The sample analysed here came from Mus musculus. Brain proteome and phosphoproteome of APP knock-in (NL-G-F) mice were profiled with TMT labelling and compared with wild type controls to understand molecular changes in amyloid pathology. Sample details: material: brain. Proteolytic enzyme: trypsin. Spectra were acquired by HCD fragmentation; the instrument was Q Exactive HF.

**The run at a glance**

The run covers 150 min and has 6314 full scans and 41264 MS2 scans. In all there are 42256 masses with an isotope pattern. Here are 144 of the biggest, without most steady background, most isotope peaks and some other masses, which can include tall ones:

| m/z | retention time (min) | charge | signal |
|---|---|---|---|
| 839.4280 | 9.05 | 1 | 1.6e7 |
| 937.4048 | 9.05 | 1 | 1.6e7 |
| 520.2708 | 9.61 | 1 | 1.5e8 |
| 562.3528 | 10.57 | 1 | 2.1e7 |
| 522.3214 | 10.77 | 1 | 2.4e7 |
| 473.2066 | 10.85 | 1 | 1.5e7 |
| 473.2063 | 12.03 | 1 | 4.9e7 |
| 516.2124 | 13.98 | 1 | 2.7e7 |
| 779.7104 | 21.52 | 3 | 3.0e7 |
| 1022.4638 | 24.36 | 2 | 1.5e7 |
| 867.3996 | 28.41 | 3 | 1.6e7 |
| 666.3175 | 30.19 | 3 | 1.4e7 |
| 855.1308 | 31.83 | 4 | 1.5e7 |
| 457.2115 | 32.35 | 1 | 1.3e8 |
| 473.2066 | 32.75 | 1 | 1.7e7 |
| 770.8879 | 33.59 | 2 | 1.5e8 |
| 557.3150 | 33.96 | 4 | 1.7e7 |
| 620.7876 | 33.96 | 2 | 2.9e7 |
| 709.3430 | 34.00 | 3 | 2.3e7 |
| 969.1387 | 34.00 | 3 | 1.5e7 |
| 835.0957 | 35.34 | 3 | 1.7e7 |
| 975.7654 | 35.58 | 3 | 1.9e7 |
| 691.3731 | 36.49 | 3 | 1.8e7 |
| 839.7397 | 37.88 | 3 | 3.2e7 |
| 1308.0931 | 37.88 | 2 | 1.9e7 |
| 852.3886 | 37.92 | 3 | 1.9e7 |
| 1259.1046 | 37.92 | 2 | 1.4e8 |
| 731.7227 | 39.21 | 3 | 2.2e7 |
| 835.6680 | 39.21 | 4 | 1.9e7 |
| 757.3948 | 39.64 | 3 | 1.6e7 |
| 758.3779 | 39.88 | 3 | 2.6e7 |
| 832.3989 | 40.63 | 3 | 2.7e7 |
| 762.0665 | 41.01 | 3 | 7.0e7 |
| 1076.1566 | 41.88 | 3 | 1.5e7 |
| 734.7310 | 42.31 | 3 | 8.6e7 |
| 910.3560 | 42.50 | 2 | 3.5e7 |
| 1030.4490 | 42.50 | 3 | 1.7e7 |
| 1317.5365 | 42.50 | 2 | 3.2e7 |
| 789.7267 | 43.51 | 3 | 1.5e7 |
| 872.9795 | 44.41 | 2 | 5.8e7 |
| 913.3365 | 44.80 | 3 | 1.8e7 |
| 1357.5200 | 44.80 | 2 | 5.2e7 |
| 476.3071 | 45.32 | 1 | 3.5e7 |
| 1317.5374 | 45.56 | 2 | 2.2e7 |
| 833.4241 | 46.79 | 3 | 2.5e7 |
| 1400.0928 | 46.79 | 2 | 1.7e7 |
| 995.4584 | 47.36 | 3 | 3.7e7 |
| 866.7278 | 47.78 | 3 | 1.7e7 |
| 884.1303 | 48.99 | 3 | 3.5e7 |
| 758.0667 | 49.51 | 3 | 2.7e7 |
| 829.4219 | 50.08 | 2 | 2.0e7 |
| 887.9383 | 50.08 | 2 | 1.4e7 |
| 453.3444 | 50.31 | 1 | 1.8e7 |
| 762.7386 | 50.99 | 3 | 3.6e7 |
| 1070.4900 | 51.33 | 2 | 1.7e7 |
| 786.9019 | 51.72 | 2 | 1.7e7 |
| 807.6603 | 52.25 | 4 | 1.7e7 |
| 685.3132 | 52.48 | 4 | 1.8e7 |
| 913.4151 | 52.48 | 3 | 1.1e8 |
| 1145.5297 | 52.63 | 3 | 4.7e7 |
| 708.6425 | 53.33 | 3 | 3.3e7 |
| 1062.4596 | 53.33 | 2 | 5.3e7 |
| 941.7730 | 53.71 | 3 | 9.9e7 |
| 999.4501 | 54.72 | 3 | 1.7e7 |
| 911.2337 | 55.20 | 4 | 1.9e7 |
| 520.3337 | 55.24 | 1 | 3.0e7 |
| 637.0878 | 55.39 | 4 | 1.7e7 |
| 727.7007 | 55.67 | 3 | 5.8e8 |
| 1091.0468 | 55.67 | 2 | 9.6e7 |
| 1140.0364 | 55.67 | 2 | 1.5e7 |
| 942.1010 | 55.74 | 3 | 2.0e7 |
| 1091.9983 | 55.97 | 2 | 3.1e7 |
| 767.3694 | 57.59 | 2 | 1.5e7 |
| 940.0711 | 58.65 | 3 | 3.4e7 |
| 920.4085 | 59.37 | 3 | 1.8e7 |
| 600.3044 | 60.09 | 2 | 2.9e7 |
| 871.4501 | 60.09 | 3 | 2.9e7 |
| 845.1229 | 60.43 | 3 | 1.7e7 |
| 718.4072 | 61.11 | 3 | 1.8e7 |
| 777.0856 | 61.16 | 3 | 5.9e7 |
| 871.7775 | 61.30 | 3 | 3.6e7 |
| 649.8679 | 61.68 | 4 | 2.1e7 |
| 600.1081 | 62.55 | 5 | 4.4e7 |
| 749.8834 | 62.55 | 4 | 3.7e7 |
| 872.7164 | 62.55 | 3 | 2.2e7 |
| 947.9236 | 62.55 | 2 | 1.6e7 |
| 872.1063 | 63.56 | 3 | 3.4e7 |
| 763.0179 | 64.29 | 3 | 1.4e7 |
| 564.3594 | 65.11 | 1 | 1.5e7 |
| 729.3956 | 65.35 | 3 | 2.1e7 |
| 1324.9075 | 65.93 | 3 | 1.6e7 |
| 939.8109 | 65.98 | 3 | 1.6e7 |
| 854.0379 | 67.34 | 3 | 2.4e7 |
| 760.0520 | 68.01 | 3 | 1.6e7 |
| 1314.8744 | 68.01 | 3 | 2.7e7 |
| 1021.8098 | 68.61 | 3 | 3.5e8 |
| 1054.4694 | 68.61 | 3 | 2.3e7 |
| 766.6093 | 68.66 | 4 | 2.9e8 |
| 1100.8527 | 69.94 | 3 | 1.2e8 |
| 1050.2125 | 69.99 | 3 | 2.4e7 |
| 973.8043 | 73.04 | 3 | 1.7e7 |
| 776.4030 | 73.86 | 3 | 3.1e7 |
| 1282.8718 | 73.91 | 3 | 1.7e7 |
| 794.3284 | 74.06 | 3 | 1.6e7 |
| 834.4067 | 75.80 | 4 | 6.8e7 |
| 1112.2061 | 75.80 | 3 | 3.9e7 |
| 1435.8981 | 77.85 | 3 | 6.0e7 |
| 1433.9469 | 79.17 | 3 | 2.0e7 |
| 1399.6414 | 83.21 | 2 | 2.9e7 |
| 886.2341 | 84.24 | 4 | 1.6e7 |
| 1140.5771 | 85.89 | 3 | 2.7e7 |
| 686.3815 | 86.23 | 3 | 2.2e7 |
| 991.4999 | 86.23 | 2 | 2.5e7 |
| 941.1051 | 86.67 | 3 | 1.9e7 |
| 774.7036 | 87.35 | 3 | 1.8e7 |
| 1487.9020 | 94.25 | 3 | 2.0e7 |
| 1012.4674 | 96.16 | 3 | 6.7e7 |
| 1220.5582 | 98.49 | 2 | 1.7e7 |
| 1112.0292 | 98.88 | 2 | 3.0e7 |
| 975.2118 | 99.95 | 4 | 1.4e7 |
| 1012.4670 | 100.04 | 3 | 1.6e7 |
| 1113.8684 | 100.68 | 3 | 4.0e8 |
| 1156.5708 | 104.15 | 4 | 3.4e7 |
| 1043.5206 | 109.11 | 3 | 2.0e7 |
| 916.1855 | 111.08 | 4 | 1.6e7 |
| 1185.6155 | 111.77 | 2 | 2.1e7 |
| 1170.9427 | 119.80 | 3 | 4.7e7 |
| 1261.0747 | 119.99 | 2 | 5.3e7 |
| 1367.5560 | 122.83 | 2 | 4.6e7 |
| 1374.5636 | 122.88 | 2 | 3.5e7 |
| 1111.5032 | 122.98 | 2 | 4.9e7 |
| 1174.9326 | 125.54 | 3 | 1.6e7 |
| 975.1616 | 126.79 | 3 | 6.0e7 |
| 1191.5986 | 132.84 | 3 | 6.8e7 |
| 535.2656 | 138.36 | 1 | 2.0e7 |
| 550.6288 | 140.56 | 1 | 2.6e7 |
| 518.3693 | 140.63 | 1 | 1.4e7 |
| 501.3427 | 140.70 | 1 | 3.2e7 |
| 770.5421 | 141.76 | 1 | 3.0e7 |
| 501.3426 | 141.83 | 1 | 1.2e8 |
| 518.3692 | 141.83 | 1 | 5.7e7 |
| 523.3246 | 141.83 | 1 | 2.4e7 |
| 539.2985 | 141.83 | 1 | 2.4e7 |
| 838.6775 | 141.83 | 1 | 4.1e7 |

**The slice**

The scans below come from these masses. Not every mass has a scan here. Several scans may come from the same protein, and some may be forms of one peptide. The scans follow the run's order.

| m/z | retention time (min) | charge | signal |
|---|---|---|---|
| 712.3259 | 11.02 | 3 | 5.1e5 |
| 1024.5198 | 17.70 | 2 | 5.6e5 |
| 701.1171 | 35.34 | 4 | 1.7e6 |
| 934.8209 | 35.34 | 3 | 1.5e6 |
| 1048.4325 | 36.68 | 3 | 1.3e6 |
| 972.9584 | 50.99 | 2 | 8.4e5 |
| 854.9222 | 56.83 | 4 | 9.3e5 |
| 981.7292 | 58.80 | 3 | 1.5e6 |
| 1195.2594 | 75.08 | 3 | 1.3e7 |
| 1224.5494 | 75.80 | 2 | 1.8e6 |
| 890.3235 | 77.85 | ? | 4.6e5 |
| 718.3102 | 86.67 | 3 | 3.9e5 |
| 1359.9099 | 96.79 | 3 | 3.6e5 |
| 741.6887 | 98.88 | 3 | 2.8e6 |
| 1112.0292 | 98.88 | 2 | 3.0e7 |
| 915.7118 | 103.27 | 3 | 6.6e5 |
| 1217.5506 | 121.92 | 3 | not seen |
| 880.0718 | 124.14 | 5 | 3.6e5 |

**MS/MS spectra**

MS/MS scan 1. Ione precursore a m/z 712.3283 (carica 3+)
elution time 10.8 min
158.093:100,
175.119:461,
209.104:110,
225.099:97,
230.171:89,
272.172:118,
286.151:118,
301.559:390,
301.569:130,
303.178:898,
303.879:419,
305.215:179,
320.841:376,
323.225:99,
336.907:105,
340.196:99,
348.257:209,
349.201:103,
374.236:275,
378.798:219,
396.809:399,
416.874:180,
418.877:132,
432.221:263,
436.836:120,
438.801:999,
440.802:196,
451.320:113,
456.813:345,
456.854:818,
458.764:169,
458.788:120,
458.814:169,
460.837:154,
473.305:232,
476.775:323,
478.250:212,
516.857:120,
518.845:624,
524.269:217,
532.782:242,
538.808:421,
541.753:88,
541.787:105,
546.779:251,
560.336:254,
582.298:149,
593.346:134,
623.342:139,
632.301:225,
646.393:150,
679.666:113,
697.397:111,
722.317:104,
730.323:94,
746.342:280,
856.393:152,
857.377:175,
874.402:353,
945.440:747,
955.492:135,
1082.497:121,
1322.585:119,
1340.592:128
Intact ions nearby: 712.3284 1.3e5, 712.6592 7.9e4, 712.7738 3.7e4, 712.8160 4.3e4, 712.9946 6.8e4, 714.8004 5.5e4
Proposed peptide: [TMTpro]-SVS[Phospho]HGSNHAQNAEEQR 55%; [TMTpro]-S[Phospho]VSHGSNHAQNAEEQR 45%
Positional isomers that this scan does not fully resolve.
Peak annotations (best match):
303.18 y2
945.44 y8
175.12 y1
874.40 y7
746.34 y6
432.22 y3
560.34 b3-H3PO4
546.78 b8-H3PO4^2
473.31 b2-H2O
632.30 y5
478.25 b7-H3PO4^2
305.22 cleaved tag
857.38 y7-NH3
856.39 y7-H2O
582.30 b9-H3PO4^2
955.49 b7-H3PO4
1340.59 y12
1082.50 y9
1322.59 y12-H2O
286.15 y2-NH3
679.67 parent-H3PO4^3
697.40 b4-H3PO4
349.20 b4-H3PO4^2
158.09 y1-NH3
730.32 y13-H2O^2
541.75 y9^2

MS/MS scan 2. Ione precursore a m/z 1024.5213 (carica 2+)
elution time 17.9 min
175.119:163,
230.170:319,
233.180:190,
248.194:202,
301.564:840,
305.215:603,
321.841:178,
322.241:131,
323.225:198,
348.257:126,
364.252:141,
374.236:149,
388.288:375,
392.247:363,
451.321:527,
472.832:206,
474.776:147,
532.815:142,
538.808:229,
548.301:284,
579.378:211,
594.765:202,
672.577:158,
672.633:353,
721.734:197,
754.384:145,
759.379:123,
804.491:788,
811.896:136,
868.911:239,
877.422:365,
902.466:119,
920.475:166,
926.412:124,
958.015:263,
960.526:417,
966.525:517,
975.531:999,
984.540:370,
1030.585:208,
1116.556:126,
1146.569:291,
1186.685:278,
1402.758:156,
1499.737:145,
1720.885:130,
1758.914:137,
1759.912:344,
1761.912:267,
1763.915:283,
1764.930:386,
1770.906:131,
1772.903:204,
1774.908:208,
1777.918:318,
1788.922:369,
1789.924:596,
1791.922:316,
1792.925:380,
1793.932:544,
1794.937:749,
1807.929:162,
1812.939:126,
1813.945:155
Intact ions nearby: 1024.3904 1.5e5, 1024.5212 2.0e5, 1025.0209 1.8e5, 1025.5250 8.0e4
Proposed peptide: [TMTpro]-SSS[Phospho]SERPEPQQK[TMTpro] 75%; [TMTpro]-S[Phospho]SSSERPEPQQK[TMTpro] 10%; [TMTpro]-SS[Phospho]SSERPEPQQK[TMTpro] 10%
Positional isomers that this scan does not fully resolve.
Peak annotations (best match):
975.53 parent-H3PO4^2
804.49 y4
305.22 cleaved tag
451.32 y1
392.25 b1
1146.57 b8-H3PO4
548.30 b3-H3PO4
1186.69 y7
579.38 y2
1030.59 y6
920.48 b6-H3PO4
1402.76 y9
1499.74 b11-H3PO4
364.25 a1

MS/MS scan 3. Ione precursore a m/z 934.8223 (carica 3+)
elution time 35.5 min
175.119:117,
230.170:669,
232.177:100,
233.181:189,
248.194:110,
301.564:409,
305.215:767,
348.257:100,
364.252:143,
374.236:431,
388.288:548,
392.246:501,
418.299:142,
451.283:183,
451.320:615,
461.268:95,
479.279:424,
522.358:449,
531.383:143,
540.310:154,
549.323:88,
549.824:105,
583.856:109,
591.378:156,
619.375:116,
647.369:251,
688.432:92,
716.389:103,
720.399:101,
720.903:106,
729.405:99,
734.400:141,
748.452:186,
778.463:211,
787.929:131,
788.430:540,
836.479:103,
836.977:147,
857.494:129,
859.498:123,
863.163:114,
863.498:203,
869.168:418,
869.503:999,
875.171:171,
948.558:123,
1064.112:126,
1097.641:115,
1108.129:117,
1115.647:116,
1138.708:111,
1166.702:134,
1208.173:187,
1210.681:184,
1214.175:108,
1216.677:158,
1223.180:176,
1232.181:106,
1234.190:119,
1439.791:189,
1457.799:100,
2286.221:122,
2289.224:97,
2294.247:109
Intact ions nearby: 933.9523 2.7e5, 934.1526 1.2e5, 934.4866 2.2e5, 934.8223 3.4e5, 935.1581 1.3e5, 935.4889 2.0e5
Proposed peptide: [TMTpro]-SSPASK[TMTpro]PGST[Phospho]PSRPSS[Phospho]AK[TMTpro] via the M+1 peak 45%; [TMTpro]-SSPASK[TMTpro]PGS[Phospho]TPSRPSS[Phospho]AK[TMTpro] via the M+1 peak 30%; [TMTpro]-SSPASK[TMTpro]PGSTPSRPS[Phospho]S[Phospho]AK[TMTpro] via the M+1 peak 5%
Positional isomers that this scan does not fully resolve.
Peak annotations (best match):
305.22 cleaved tag
451.32 y1
392.25 b1
522.36 y2
479.28 b2
647.37 b4
451.28 a2
591.38 y3-H3PO4
364.25 a1
734.40 b5
1166.70 b6
619.38 a4
1115.65 y8-H3PO4
1138.71 a6
583.86 b6^2
716.39 b5-H2O
461.27 b2-H2O
688.43 int PASK[TMTpro]

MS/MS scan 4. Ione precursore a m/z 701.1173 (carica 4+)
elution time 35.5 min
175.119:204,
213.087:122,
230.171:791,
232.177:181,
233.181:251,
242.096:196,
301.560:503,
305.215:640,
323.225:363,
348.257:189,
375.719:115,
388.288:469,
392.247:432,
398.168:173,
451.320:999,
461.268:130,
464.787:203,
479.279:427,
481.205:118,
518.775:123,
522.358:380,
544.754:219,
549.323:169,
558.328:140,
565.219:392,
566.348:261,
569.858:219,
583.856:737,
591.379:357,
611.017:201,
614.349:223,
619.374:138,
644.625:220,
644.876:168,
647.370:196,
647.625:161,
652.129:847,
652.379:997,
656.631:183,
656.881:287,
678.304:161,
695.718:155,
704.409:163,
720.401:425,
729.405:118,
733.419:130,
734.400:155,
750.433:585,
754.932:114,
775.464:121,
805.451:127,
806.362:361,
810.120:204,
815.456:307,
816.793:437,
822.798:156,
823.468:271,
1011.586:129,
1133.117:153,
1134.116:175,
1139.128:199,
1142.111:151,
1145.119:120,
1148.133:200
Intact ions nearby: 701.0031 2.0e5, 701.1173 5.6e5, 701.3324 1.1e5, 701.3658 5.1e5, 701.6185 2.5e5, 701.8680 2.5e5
Proposed peptide: [TMTpro]-SSPASK[TMTpro]PGST[Phospho]PSRPSS[Phospho]AK[TMTpro] 50%; [TMTpro]-SSPASK[TMTpro]PGSTPS[Phospho]RPSS[Phospho]AK[TMTpro] 35%
Positional isomers that this scan does not fully resolve.
Peak annotations (best match):
451.32 y1
652.38 b8-NH3^2
583.86 b6^2
305.22 cleaved tag
392.25 b1
479.28 b2
522.36 y2
591.38 y3-H3PO4
647.37 b4
704.41 b9^2
734.40 b5
619.37 a4
461.27 b2-H2O
775.46 y5-H3PO4

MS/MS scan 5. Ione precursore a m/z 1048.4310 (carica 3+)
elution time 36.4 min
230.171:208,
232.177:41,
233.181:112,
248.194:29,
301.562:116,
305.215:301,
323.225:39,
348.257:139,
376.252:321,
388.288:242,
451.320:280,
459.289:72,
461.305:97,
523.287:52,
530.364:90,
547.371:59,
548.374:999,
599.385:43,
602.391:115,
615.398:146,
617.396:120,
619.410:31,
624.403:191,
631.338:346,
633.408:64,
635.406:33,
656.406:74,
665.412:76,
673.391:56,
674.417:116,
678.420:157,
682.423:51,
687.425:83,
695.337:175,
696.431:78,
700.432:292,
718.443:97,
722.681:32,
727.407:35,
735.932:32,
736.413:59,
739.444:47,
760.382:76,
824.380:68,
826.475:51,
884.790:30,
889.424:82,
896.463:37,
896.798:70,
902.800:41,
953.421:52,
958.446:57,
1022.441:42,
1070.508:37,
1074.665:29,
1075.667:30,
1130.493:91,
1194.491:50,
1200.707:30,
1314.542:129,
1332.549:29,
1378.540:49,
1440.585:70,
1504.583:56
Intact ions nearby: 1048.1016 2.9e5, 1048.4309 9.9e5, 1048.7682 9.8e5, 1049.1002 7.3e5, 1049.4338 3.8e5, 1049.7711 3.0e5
Proposed peptide: [TMTpro]-AM[Oxidation]GDEES[Phospho]GDS[Phospho]DGS[Phospho]PK[TMTpro]TS[Phospho]PK[TMTpro] 75%; [TMTpro]-AM[Oxidation]GDEES[Phospho]GDS[Phospho]DGS[Phospho]PK[TMTpro]T[Phospho]SPK[TMTpro] 20%
Positional isomers that this scan does not fully resolve.
Peak annotations (best match):
548.37 y2
631.34 b4-CH4SO
376.25 b1
305.22 cleaved tag
451.32 y1
624.40 y6-H3PO4^2
695.34 b4
348.26 a1
617.40 y3-H3PO4
718.44 y4-H3PO4
530.36 y2-H2O
889.42 b6-CH4SO
760.38 b5-CH4SO
459.29 b2-CH4SO
824.38 b5
736.41 y8-H3PO4^2
673.39 y6^2
953.42 b6
523.29 b2
1194.49 b9-H3PO4
1022.44 b7-H3PO4

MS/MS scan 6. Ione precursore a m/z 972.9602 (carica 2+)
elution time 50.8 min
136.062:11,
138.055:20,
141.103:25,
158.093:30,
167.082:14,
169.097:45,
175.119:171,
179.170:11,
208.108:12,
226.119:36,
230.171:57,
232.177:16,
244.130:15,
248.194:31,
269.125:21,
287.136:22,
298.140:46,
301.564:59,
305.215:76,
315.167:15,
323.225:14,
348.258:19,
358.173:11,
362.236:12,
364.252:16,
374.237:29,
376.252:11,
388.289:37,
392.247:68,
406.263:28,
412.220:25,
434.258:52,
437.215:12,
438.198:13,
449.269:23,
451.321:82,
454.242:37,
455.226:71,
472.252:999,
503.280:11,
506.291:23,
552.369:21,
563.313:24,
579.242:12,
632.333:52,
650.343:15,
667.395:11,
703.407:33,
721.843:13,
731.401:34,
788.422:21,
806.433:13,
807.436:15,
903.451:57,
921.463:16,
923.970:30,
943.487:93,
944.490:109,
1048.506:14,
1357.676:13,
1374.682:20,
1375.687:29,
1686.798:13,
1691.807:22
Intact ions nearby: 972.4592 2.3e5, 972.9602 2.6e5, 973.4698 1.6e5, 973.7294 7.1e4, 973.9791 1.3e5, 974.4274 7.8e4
Proposed peptide: [TMTpro]-SGGGSVGN[Deamidated]GS[Phospho]VLDPAER via the M+1 peak 90%
Peak annotations:
472.25 y4
175.12 y1
305.22 cleaved tag
455.23 y4-NH3
392.25 b1
903.45 b8-H2O
632.33 b5-H2O
298.14 int PAE
169.10 int PA
454.24 y4-H2O
226.12 int GSV-H2O
731.40 b6-H2O
158.09 y1-NH3
1375.69 b13-H3PO4 iso1
141.10 int PA-CO
563.31 b4
506.29 b3
449.27 b2
287.14 y2-NH3
788.42 b7-H2O
1374.68 b13-H3PO4
921.46 b8
364.25 a1
650.34 b5
807.44 b7 iso1
244.13 int GSV
806.43 b7
358.17 y3-NH3

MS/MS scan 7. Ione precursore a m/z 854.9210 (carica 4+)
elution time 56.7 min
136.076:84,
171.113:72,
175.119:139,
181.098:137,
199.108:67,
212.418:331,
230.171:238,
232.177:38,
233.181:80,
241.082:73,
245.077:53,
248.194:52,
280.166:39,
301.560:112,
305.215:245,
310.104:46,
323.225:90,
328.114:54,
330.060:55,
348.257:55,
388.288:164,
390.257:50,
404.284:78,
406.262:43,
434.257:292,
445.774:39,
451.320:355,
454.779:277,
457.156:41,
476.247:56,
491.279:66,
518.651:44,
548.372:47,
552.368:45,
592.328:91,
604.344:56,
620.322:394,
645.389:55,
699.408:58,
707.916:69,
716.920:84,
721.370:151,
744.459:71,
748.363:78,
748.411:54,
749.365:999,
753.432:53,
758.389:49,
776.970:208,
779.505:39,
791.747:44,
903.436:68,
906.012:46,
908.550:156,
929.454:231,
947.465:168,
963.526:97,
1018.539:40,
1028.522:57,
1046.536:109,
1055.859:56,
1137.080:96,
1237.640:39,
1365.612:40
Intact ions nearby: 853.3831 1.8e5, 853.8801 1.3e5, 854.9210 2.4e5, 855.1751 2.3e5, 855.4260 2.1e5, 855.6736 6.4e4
Proposed peptide: [TMTpro]-EGEEPTVYS[Phospho]DDEEPK[TMTpro]DETARK[TMTpro] 90%; [TMTpro]-EGEEPTVY[Phospho]SDDEEPK[TMTpro]DETARK[TMTpro] 5%
Positional isomers that this scan does not fully resolve.
Peak annotations (best match):
749.37 b4
620.32 b3
451.32 y1
434.26 b1
454.78 y5^2
305.22 cleaved tag
929.45 b6-H2O
776.97 y8^2
947.47 b6
908.55 y5
721.37 a4
181.10 int PT-H2O
1046.54 b7
963.53 y11^2
1137.08 y14-H3PO4^2
592.33 a3
136.08 imm(Y)
171.11 int PT-CO
199.11 int PT
491.28 b2
1028.52 b7-H2O
604.34 y10^3
645.39 int PK[TMTpro]D
245.08 int DE
390.26 y4^2
906.01 y10^2
406.26 a1
1018.54 a7
779.51 y4
445.77 y5-H2O^2

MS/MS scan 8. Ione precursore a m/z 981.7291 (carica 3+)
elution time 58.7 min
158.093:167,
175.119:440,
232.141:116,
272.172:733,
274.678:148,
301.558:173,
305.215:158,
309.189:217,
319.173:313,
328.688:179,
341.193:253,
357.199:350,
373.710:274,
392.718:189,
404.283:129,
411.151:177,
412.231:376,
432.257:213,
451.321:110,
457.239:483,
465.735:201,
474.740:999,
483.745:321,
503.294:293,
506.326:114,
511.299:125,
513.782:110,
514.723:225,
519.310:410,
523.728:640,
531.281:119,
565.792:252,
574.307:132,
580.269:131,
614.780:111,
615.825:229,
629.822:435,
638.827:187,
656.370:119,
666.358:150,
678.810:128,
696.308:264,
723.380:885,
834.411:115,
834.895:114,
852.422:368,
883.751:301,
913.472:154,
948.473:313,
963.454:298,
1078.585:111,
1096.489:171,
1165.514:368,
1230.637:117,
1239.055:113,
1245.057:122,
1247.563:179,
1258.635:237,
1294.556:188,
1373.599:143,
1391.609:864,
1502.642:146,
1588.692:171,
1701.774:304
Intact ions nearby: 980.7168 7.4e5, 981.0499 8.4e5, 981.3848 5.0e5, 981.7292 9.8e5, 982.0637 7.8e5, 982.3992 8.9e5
Proposed peptide: [TMTpro]-SRS[Phospho]ESDLS[Phospho]QPES[Phospho]DEEGYALSGR 75%; [TMTpro]-S[Phospho]RSESDLS[Phospho]QPES[Phospho]DEEGYALSGR 20%
Positional isomers that this scan does not fully resolve.
Peak annotations (best match):
474.74 b6-H3PO4^2
723.38 y7
1391.61 y13-H3PO4
523.73 b6^2
175.12 y1
852.42 y8
1165.51 y11-H3PO4
319.17 y3
948.47 b6-H3PO4
963.45 y9-H2O
503.29 y5
373.71 b4-H3PO4^2
696.31 y13-H3PO4^2
514.72 b6-H2O^2
309.19 b3-H3PO4^2
432.26 y4
1294.56 y12-H3PO4
1096.49 y10
158.09 y1-NH3
305.22 cleaved tag
666.36 y6
274.68 b2^2
580.27 b7^2
678.81 b9-H3PO4^2
531.28 b7-H3PO4^2
232.14 y2
834.41 y8-H2O
614.78 b8-H3PO4^2

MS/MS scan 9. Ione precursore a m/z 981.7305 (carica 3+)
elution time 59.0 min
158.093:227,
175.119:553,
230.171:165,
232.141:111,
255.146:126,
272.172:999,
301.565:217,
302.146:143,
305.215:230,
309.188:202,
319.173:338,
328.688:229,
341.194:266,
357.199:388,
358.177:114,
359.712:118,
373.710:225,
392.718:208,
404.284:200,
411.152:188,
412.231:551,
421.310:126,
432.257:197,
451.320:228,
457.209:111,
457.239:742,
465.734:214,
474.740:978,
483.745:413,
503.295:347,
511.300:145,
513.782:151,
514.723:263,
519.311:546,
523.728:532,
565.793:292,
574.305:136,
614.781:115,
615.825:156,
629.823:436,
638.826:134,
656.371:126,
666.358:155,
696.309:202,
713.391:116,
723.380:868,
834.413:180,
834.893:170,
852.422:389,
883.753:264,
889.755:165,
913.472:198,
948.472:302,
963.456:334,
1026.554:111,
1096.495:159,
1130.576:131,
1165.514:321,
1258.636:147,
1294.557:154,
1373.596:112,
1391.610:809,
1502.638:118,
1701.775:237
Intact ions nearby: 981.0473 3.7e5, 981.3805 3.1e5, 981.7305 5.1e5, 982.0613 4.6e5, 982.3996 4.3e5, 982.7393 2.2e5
Proposed peptide: [TMTpro]-S[Phospho]RSESDLS[Phospho]QPES[Phospho]DEEGYALSGR 55%; [TMTpro]-SRS[Phospho]ESDLS[Phospho]QPES[Phospho]DEEGYALSGR 40%
Positional isomers that this scan does not fully resolve.
Peak annotations (best match):
474.74 b6-H3PO4^2
723.38 y7
1391.61 y13-H3PO4
175.12 y1
523.73 b6^2
852.42 y8
503.30 y5
319.17 y3
963.46 y9-H2O
1165.51 y11-H3PO4
948.47 b6-H3PO4
514.72 b6-H2O^2
305.22 cleaved tag
158.09 y1-NH3
373.71 b4-H3PO4^2
696.31 y13-H3PO4^2
309.19 b3-H3PO4^2
432.26 y4
834.41 y8-H2O
1096.50 y10
666.36 y6
1294.56 y12-H3PO4
302.15 y3-NH3
614.78 b8-H3PO4^2
358.18 b3^2
457.21 b5-H2O^2
232.14 y2

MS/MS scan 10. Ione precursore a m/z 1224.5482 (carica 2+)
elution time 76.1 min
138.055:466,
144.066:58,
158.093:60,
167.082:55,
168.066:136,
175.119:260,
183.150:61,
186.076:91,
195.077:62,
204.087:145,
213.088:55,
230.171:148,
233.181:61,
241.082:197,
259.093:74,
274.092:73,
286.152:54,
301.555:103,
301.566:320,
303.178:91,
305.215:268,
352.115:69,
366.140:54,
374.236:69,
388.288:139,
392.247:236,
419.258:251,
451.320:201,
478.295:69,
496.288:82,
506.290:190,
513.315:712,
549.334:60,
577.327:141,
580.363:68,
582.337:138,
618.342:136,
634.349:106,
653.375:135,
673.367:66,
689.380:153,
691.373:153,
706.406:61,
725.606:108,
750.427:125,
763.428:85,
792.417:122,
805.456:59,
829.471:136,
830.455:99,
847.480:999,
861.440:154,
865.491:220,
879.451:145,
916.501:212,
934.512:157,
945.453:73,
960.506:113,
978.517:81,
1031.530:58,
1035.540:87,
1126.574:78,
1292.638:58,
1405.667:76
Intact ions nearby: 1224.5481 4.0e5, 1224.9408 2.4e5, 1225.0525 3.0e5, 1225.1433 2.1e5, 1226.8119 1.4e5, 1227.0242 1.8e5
Proposed peptide: [TMTpro]-NSAGGTSVGWDS[Phospho]PPAS[Phospho]PLQR 98%
Peak annotations:
847.48 y8-H3PO4
513.32 y4
305.22 cleaved tag
175.12 y1
419.26 b1
506.29 b2
861.44 b7-H2O
691.37 b5
879.45 b7
577.33 b3
582.34 y5-H3PO4
653.38 y6-H3PO4
750.43 y7-H3PO4
792.42 b6
960.51 b8-H2O
634.35 b4
303.18 y2
1035.54 b9
496.29 y4-NH3
978.52 b8
1405.67 b12-H3PO4
945.45 y8
478.30 a2
158.09 y1-NH3
549.33 a3
286.15 y2-NH3

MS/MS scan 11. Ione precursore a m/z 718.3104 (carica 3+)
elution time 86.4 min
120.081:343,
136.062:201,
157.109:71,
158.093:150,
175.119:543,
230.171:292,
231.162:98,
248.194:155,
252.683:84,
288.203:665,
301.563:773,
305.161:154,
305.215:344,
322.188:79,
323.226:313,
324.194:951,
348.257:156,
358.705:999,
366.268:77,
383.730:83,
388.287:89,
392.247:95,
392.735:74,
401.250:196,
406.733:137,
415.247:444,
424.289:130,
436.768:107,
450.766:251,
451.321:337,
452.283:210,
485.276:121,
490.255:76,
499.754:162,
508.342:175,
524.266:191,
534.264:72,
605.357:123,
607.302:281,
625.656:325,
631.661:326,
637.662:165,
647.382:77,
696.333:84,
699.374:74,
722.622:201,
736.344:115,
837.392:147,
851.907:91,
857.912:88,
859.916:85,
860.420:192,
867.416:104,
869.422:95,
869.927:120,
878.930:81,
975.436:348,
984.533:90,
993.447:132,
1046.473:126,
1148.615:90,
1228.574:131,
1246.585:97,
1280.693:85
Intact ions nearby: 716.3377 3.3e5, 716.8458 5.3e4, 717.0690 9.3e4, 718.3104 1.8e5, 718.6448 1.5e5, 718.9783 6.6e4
Proposed peptide: [TMTpro]-RADS[Phospho]LAS[Phospho]STEM[Oxidation]AMFR 85%; [TMTpro]-RADS[Phospho]LASS[Phospho]TEM[Oxidation]AMFR 5%; [TMTpro]-RADS[Phospho]LASST[Phospho]EM[Oxidation]AMFR 5%
Positional isomers that this scan does not fully resolve.
Peak annotations (best match):
358.71 b4-H3PO4^2
324.19 b3^2
175.12 y1
415.25 b5-H3PO4^2
305.22 cleaved tag
120.08 imm(F)
607.30 y5-CH4SO
450.77 b6-H3PO4^2
524.27 y4
499.75 b6^2
305.16 y2-NH3
158.09 y1-NH3
837.39 y7-CH4SO
736.34 y6-CH4SO
231.16 b1^2
322.19 y2
647.38 b3
534.26 b7-H3PO4^2
157.11 y1-H2O

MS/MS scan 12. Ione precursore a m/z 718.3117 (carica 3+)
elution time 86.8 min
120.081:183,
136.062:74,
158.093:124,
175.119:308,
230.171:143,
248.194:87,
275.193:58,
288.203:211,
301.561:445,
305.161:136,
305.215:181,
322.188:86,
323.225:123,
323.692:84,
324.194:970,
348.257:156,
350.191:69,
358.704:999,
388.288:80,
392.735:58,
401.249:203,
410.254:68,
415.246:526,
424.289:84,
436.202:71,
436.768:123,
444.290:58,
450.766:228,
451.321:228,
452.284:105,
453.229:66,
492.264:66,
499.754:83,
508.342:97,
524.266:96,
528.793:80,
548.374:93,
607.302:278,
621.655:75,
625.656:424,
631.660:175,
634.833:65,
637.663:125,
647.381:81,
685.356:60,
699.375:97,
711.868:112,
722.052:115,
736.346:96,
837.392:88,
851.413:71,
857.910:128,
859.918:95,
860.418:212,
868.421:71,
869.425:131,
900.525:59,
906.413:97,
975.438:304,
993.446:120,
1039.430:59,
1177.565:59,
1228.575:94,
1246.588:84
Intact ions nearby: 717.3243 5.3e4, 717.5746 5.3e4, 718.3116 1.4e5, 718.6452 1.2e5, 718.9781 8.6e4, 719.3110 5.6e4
Proposed peptide: [TMTpro]-RADS[Phospho]LASS[Phospho]TEM[Oxidation]AMFR 40%; [TMTpro]-RADS[Phospho]LAS[Phospho]STEM[Oxidation]AMFR 35%; [TMTpro]-RADS[Phospho]LASST[Phospho]EM[Oxidation]AMFR 25%
Positional isomers that this scan does not fully resolve.
Peak annotations (best match):
358.70 b4-H3PO4^2
324.19 b3^2
415.25 b5-H3PO4^2
175.12 y1
607.30 y5-CH4SO
450.77 b6-H3PO4^2
120.08 imm(F)
305.22 cleaved tag
305.16 y2-NH3
158.09 y1-NH3
524.27 y4
736.35 y6-CH4SO
837.39 y7-CH4SO
322.19 y2
499.75 b6^2
647.38 b3
436.20 y3-NH3
453.23 y3
900.53 b6-H3PO4

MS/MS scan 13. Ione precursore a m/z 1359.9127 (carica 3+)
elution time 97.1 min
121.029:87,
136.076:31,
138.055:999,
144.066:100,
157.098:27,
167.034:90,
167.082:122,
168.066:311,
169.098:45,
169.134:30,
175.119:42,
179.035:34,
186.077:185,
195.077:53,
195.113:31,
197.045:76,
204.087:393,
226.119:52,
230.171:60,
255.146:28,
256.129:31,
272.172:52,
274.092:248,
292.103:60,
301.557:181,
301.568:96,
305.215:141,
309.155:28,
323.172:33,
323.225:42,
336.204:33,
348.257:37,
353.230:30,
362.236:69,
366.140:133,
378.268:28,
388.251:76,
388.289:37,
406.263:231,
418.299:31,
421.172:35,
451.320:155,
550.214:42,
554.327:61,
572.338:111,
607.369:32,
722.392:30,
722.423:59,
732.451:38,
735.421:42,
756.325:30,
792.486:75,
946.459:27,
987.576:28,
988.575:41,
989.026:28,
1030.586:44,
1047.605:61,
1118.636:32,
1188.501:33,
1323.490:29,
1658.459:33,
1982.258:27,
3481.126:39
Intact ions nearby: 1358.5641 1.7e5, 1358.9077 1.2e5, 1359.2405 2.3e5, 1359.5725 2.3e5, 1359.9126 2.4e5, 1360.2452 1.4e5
Proposed peptide: not identified

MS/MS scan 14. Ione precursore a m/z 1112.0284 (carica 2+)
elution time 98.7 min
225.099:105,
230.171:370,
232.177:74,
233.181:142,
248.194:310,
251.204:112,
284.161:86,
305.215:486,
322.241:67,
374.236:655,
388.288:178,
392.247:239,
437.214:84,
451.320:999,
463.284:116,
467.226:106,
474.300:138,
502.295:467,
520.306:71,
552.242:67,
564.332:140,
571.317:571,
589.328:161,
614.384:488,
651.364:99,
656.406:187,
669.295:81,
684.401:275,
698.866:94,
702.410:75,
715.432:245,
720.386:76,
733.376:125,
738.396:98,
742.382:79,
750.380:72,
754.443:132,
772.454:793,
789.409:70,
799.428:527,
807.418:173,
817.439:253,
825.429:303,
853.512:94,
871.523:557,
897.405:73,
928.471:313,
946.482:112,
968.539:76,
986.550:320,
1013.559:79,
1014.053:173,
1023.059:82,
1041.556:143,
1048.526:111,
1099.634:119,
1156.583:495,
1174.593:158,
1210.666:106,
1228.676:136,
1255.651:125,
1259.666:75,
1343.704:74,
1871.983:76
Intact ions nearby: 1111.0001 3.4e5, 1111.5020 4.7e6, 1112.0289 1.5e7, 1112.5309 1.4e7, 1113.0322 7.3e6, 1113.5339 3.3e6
Proposed peptide: [TMTpro]-S[Phospho]QS[Phospho]IDEIDVGTYK[TMTpro] 98%
Peak annotations:
451.32 y1
772.45 y4
871.52 y5
614.38 y2
305.22 cleaved tag
502.30 b2-H3PO4
986.55 y6
715.43 y3
1228.68 y8
754.44 y4-H2O
1099.63 y7
1210.67 y8-H2O
853.51 y5-H2O
669.30 b3-H3PO4
968.54 y6-H2O
720.39 y10-NH3^2
1343.70 y9
897.41 b5-H3PO4

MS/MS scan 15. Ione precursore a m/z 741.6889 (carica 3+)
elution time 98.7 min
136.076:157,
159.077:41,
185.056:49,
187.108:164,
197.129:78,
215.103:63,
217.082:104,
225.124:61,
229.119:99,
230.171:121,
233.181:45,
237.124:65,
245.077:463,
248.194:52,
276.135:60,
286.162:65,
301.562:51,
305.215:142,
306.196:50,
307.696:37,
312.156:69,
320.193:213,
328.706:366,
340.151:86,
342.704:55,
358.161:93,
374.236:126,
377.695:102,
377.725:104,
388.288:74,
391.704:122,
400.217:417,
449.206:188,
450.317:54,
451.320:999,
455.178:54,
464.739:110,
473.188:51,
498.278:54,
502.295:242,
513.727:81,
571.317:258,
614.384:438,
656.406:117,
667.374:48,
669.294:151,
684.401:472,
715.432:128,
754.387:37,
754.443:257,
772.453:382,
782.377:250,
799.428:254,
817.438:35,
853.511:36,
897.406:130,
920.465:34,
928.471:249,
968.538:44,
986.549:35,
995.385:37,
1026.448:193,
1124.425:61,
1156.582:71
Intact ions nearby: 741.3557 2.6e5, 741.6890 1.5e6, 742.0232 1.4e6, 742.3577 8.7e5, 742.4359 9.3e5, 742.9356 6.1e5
The same neutral mass as scan 14, in a different charge state and at about the same time. Recurring here: that scan's y1, y2, y3, y4 and y6.
Proposed peptide: [TMTpro]-S[Phospho]QS[Phospho]IDEIDVGTYK[TMTpro] 99%
Peak annotations:
451.32 y1
614.38 y2
772.45 y4
754.44 y4-H2O
782.38 b4-H3PO4
502.30 b2-H3PO4
1026.45 b6-H3PO4
136.08 imm(Y)
669.29 b3-H3PO4
305.22 cleaved tag
897.41 b5-H3PO4
715.43 y3
377.73 y4-H2O^2
358.16 int IDE
340.15 int IDE-H2O
1124.43 b6
473.19 int DEID
968.54 y6-H2O
995.39 b5
307.70 y2^2
853.51 y5-H2O
986.55 y6

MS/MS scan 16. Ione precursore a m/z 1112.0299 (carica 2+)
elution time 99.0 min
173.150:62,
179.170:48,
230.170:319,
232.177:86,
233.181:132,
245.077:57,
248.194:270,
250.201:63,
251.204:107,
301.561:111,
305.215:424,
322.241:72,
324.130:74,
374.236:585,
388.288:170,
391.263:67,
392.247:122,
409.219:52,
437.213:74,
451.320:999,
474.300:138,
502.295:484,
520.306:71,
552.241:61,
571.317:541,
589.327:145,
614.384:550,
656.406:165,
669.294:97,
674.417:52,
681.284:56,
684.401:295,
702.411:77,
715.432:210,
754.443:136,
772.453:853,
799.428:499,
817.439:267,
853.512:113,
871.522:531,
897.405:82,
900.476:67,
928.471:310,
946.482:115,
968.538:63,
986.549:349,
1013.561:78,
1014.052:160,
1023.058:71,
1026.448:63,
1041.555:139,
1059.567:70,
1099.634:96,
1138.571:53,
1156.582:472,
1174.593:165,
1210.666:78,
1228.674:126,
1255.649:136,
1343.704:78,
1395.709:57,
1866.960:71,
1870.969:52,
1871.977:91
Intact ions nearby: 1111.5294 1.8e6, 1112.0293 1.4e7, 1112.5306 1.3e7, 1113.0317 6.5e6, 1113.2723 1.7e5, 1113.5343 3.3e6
The same neutral mass as scan 15, in a different charge state and at about the same time. Recurring here: scan 15's y1, y2, y3, y4 and y6.
Proposed peptide: [TMTpro]-S[Phospho]QS[Phospho]IDEIDVGTYK[TMTpro] 98%
Peak annotations:
451.32 y1
772.45 y4
614.38 y2
871.52 y5
502.30 b2-H3PO4
305.22 cleaved tag
986.55 y6
715.43 y3
754.44 y4-H2O
1228.67 y8
853.51 y5-H2O
669.29 b3-H3PO4
1099.63 y7
897.41 b5-H3PO4
1343.70 y9
1210.67 y8-H2O
1026.45 b6-H3PO4
968.54 y6-H2O

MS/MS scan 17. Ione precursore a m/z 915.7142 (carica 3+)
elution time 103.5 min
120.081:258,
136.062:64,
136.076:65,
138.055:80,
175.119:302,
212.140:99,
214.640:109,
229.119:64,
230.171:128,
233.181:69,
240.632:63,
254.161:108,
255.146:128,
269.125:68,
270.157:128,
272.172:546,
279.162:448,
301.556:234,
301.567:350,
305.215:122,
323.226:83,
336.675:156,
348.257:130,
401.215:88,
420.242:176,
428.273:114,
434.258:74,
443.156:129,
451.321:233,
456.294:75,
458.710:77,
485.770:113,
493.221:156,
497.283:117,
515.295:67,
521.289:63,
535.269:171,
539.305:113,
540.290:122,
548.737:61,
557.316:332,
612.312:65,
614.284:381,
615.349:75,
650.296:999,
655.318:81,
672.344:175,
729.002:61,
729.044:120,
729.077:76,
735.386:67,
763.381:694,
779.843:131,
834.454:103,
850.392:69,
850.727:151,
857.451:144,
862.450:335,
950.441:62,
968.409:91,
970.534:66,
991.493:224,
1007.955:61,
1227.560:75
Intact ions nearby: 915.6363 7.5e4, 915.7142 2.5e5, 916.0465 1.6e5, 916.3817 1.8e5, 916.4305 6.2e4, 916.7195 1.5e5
Proposed peptide: [TMTpro]-DDDLVEFS[Phospho]DLES[Phospho]EDDERPR 99%
Peak annotations:
650.30 b3
763.38 b4
272.17 y2
279.16 y4^2
614.28 y10-H3PO4^2
862.45 b5
557.32 y4
175.12 y1
120.08 imm(F)
991.49 b6
420.24 b1
672.34 y5
535.27 b2
493.22 y8-H3PO4^2
336.68 y5^2
255.15 y2-NH3
270.16 y4-H2O^2
540.29 y4-NH3
305.22 cleaved tag
428.27 y3
539.31 y4-H2O
214.64 y3^2
254.16 y2-H2O
834.45 a5
655.32 y5-NH3
458.71 y7^2
1227.56 y10-H3PO4
735.39 a4
229.12 int DL

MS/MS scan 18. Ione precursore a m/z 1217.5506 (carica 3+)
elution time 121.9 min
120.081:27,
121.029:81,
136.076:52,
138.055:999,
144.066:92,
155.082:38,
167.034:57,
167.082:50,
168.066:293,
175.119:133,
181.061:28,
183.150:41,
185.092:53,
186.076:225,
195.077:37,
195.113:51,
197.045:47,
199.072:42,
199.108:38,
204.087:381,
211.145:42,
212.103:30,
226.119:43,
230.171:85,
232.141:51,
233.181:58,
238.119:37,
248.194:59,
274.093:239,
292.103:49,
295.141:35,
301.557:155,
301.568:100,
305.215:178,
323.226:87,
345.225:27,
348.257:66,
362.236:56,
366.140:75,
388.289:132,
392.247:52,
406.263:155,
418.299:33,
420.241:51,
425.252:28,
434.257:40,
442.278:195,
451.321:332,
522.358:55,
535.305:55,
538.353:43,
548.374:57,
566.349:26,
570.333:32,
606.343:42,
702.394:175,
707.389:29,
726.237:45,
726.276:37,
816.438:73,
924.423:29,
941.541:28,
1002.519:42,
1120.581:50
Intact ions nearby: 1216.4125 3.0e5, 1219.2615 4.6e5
Proposed peptide: [TMTpro]-TPSQQS[Phospho]NILDNGQEDVS[Phospho]PSGQWNPYPLGR via the M+2 peak 35%; [TMTpro]-TPS[Phospho]QQSNILDNGQEDVS[Phospho]PSGQWNPYPLGR via the M+2 peak 20%; [TMTpro]-TPSQQS[Phospho]NILDNGQEDVSPS[Phospho]GQWNPYPLGR via the M+2 peak 5%; [TMTpro]-TPSQQSNILDNGQEDVS[Phospho]PS[Phospho]GQWNPYPLGR via the M+2 peak 5%
Positional isomers that this scan does not fully resolve.
Peak annotations (best match):
442.28 y4
305.22 cleaved tag
702.39 y6
406.26 b1
175.12 y1
816.44 y7
136.08 imm(Y)
232.14 y2
1002.52 y8
425.25 y4-NH3
345.23 y3

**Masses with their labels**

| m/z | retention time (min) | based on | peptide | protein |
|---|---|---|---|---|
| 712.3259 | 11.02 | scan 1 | [TMTpro]-SVS[Phospho]HGSNHAQNAEEQR (site uncertain) | Prrc2c |
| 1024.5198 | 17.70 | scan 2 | [TMTpro]-SSS[Phospho]SERPEPQQK[TMTpro] (site uncertain) | Srpk2 |
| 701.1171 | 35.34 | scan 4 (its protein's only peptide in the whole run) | [TMTpro]-SSPASK[TMTpro]PGST[Phospho]PSRPSS[Phospho]AK[TMTpro] (only a guess) | Mapre2, if the peptide is right (rests on one peptide) |
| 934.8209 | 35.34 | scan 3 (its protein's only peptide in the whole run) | [TMTpro]-SSPASK[TMTpro]PGST[Phospho]PSRPSS[Phospho]AK[TMTpro] via the M+1 peak (only a guess) | Mapre2, if the peptide is right (rests on one peptide) |
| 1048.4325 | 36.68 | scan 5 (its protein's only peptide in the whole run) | [TMTpro]-AM[Oxidation]GDEES[Phospho]GDS[Phospho]DGS[Phospho]PK[TMTpro]TS[Phospho]PK[TMTpro] (site uncertain) | Dlgap3 (rests on one peptide) |
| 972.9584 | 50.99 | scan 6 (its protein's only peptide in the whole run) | [TMTpro]-SGGGSVGN[Deamidated]GS[Phospho]VLDPAER via the M+1 peak | Plec (rests on one peptide) |
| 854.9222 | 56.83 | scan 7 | [TMTpro]-EGEEPTVYS[Phospho]DDEEPK[TMTpro]DETARK[TMTpro] (site uncertain) | Pgrmc1 |
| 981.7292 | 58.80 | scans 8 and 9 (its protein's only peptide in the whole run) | [TMTpro]-SRS[Phospho]ESDLS[Phospho]QPES[Phospho]DEEGYALSGR (site uncertain) | Herc1 (rests on one peptide) |
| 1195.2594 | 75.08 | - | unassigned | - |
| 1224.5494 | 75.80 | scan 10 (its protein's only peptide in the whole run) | [TMTpro]-NSAGGTSVGWDS[Phospho]PPAS[Phospho]PLQR | Snta1 (rests on one peptide) |
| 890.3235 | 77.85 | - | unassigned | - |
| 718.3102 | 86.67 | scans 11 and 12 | [TMTpro]-RADS[Phospho]LAS[Phospho]STEM[Oxidation]AMFR (site uncertain) | Lrrc7 |
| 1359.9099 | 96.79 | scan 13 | unassigned | - |
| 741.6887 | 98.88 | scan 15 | [TMTpro]-S[Phospho]QS[Phospho]IDEIDVGTYK[TMTpro] | Lrrc7 |
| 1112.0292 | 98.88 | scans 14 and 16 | [TMTpro]-S[Phospho]QS[Phospho]IDEIDVGTYK[TMTpro] | Lrrc7 |
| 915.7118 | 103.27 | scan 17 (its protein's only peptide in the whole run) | [TMTpro]-DDDLVEFS[Phospho]DLES[Phospho]EDDERPR | Chd8 (rests on one peptide) |
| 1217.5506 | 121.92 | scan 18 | [TMTpro]-TPSQQS[Phospho]NILDNGQEDVS[Phospho]PSGQWNPYPLGR via the M+2 peak (only a guess) | Lrrc7, if the peptide is right |
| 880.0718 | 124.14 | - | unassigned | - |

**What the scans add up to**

- Scans 11, 12, 14, 15 and 16: 2 peptides of Leucine-rich repeat-containing protein 7 (Lrrc7, Q80TE7). These scans cover residues 947-959 and 1115-1129 of its 1490 residues. Scan 18 may belong here too.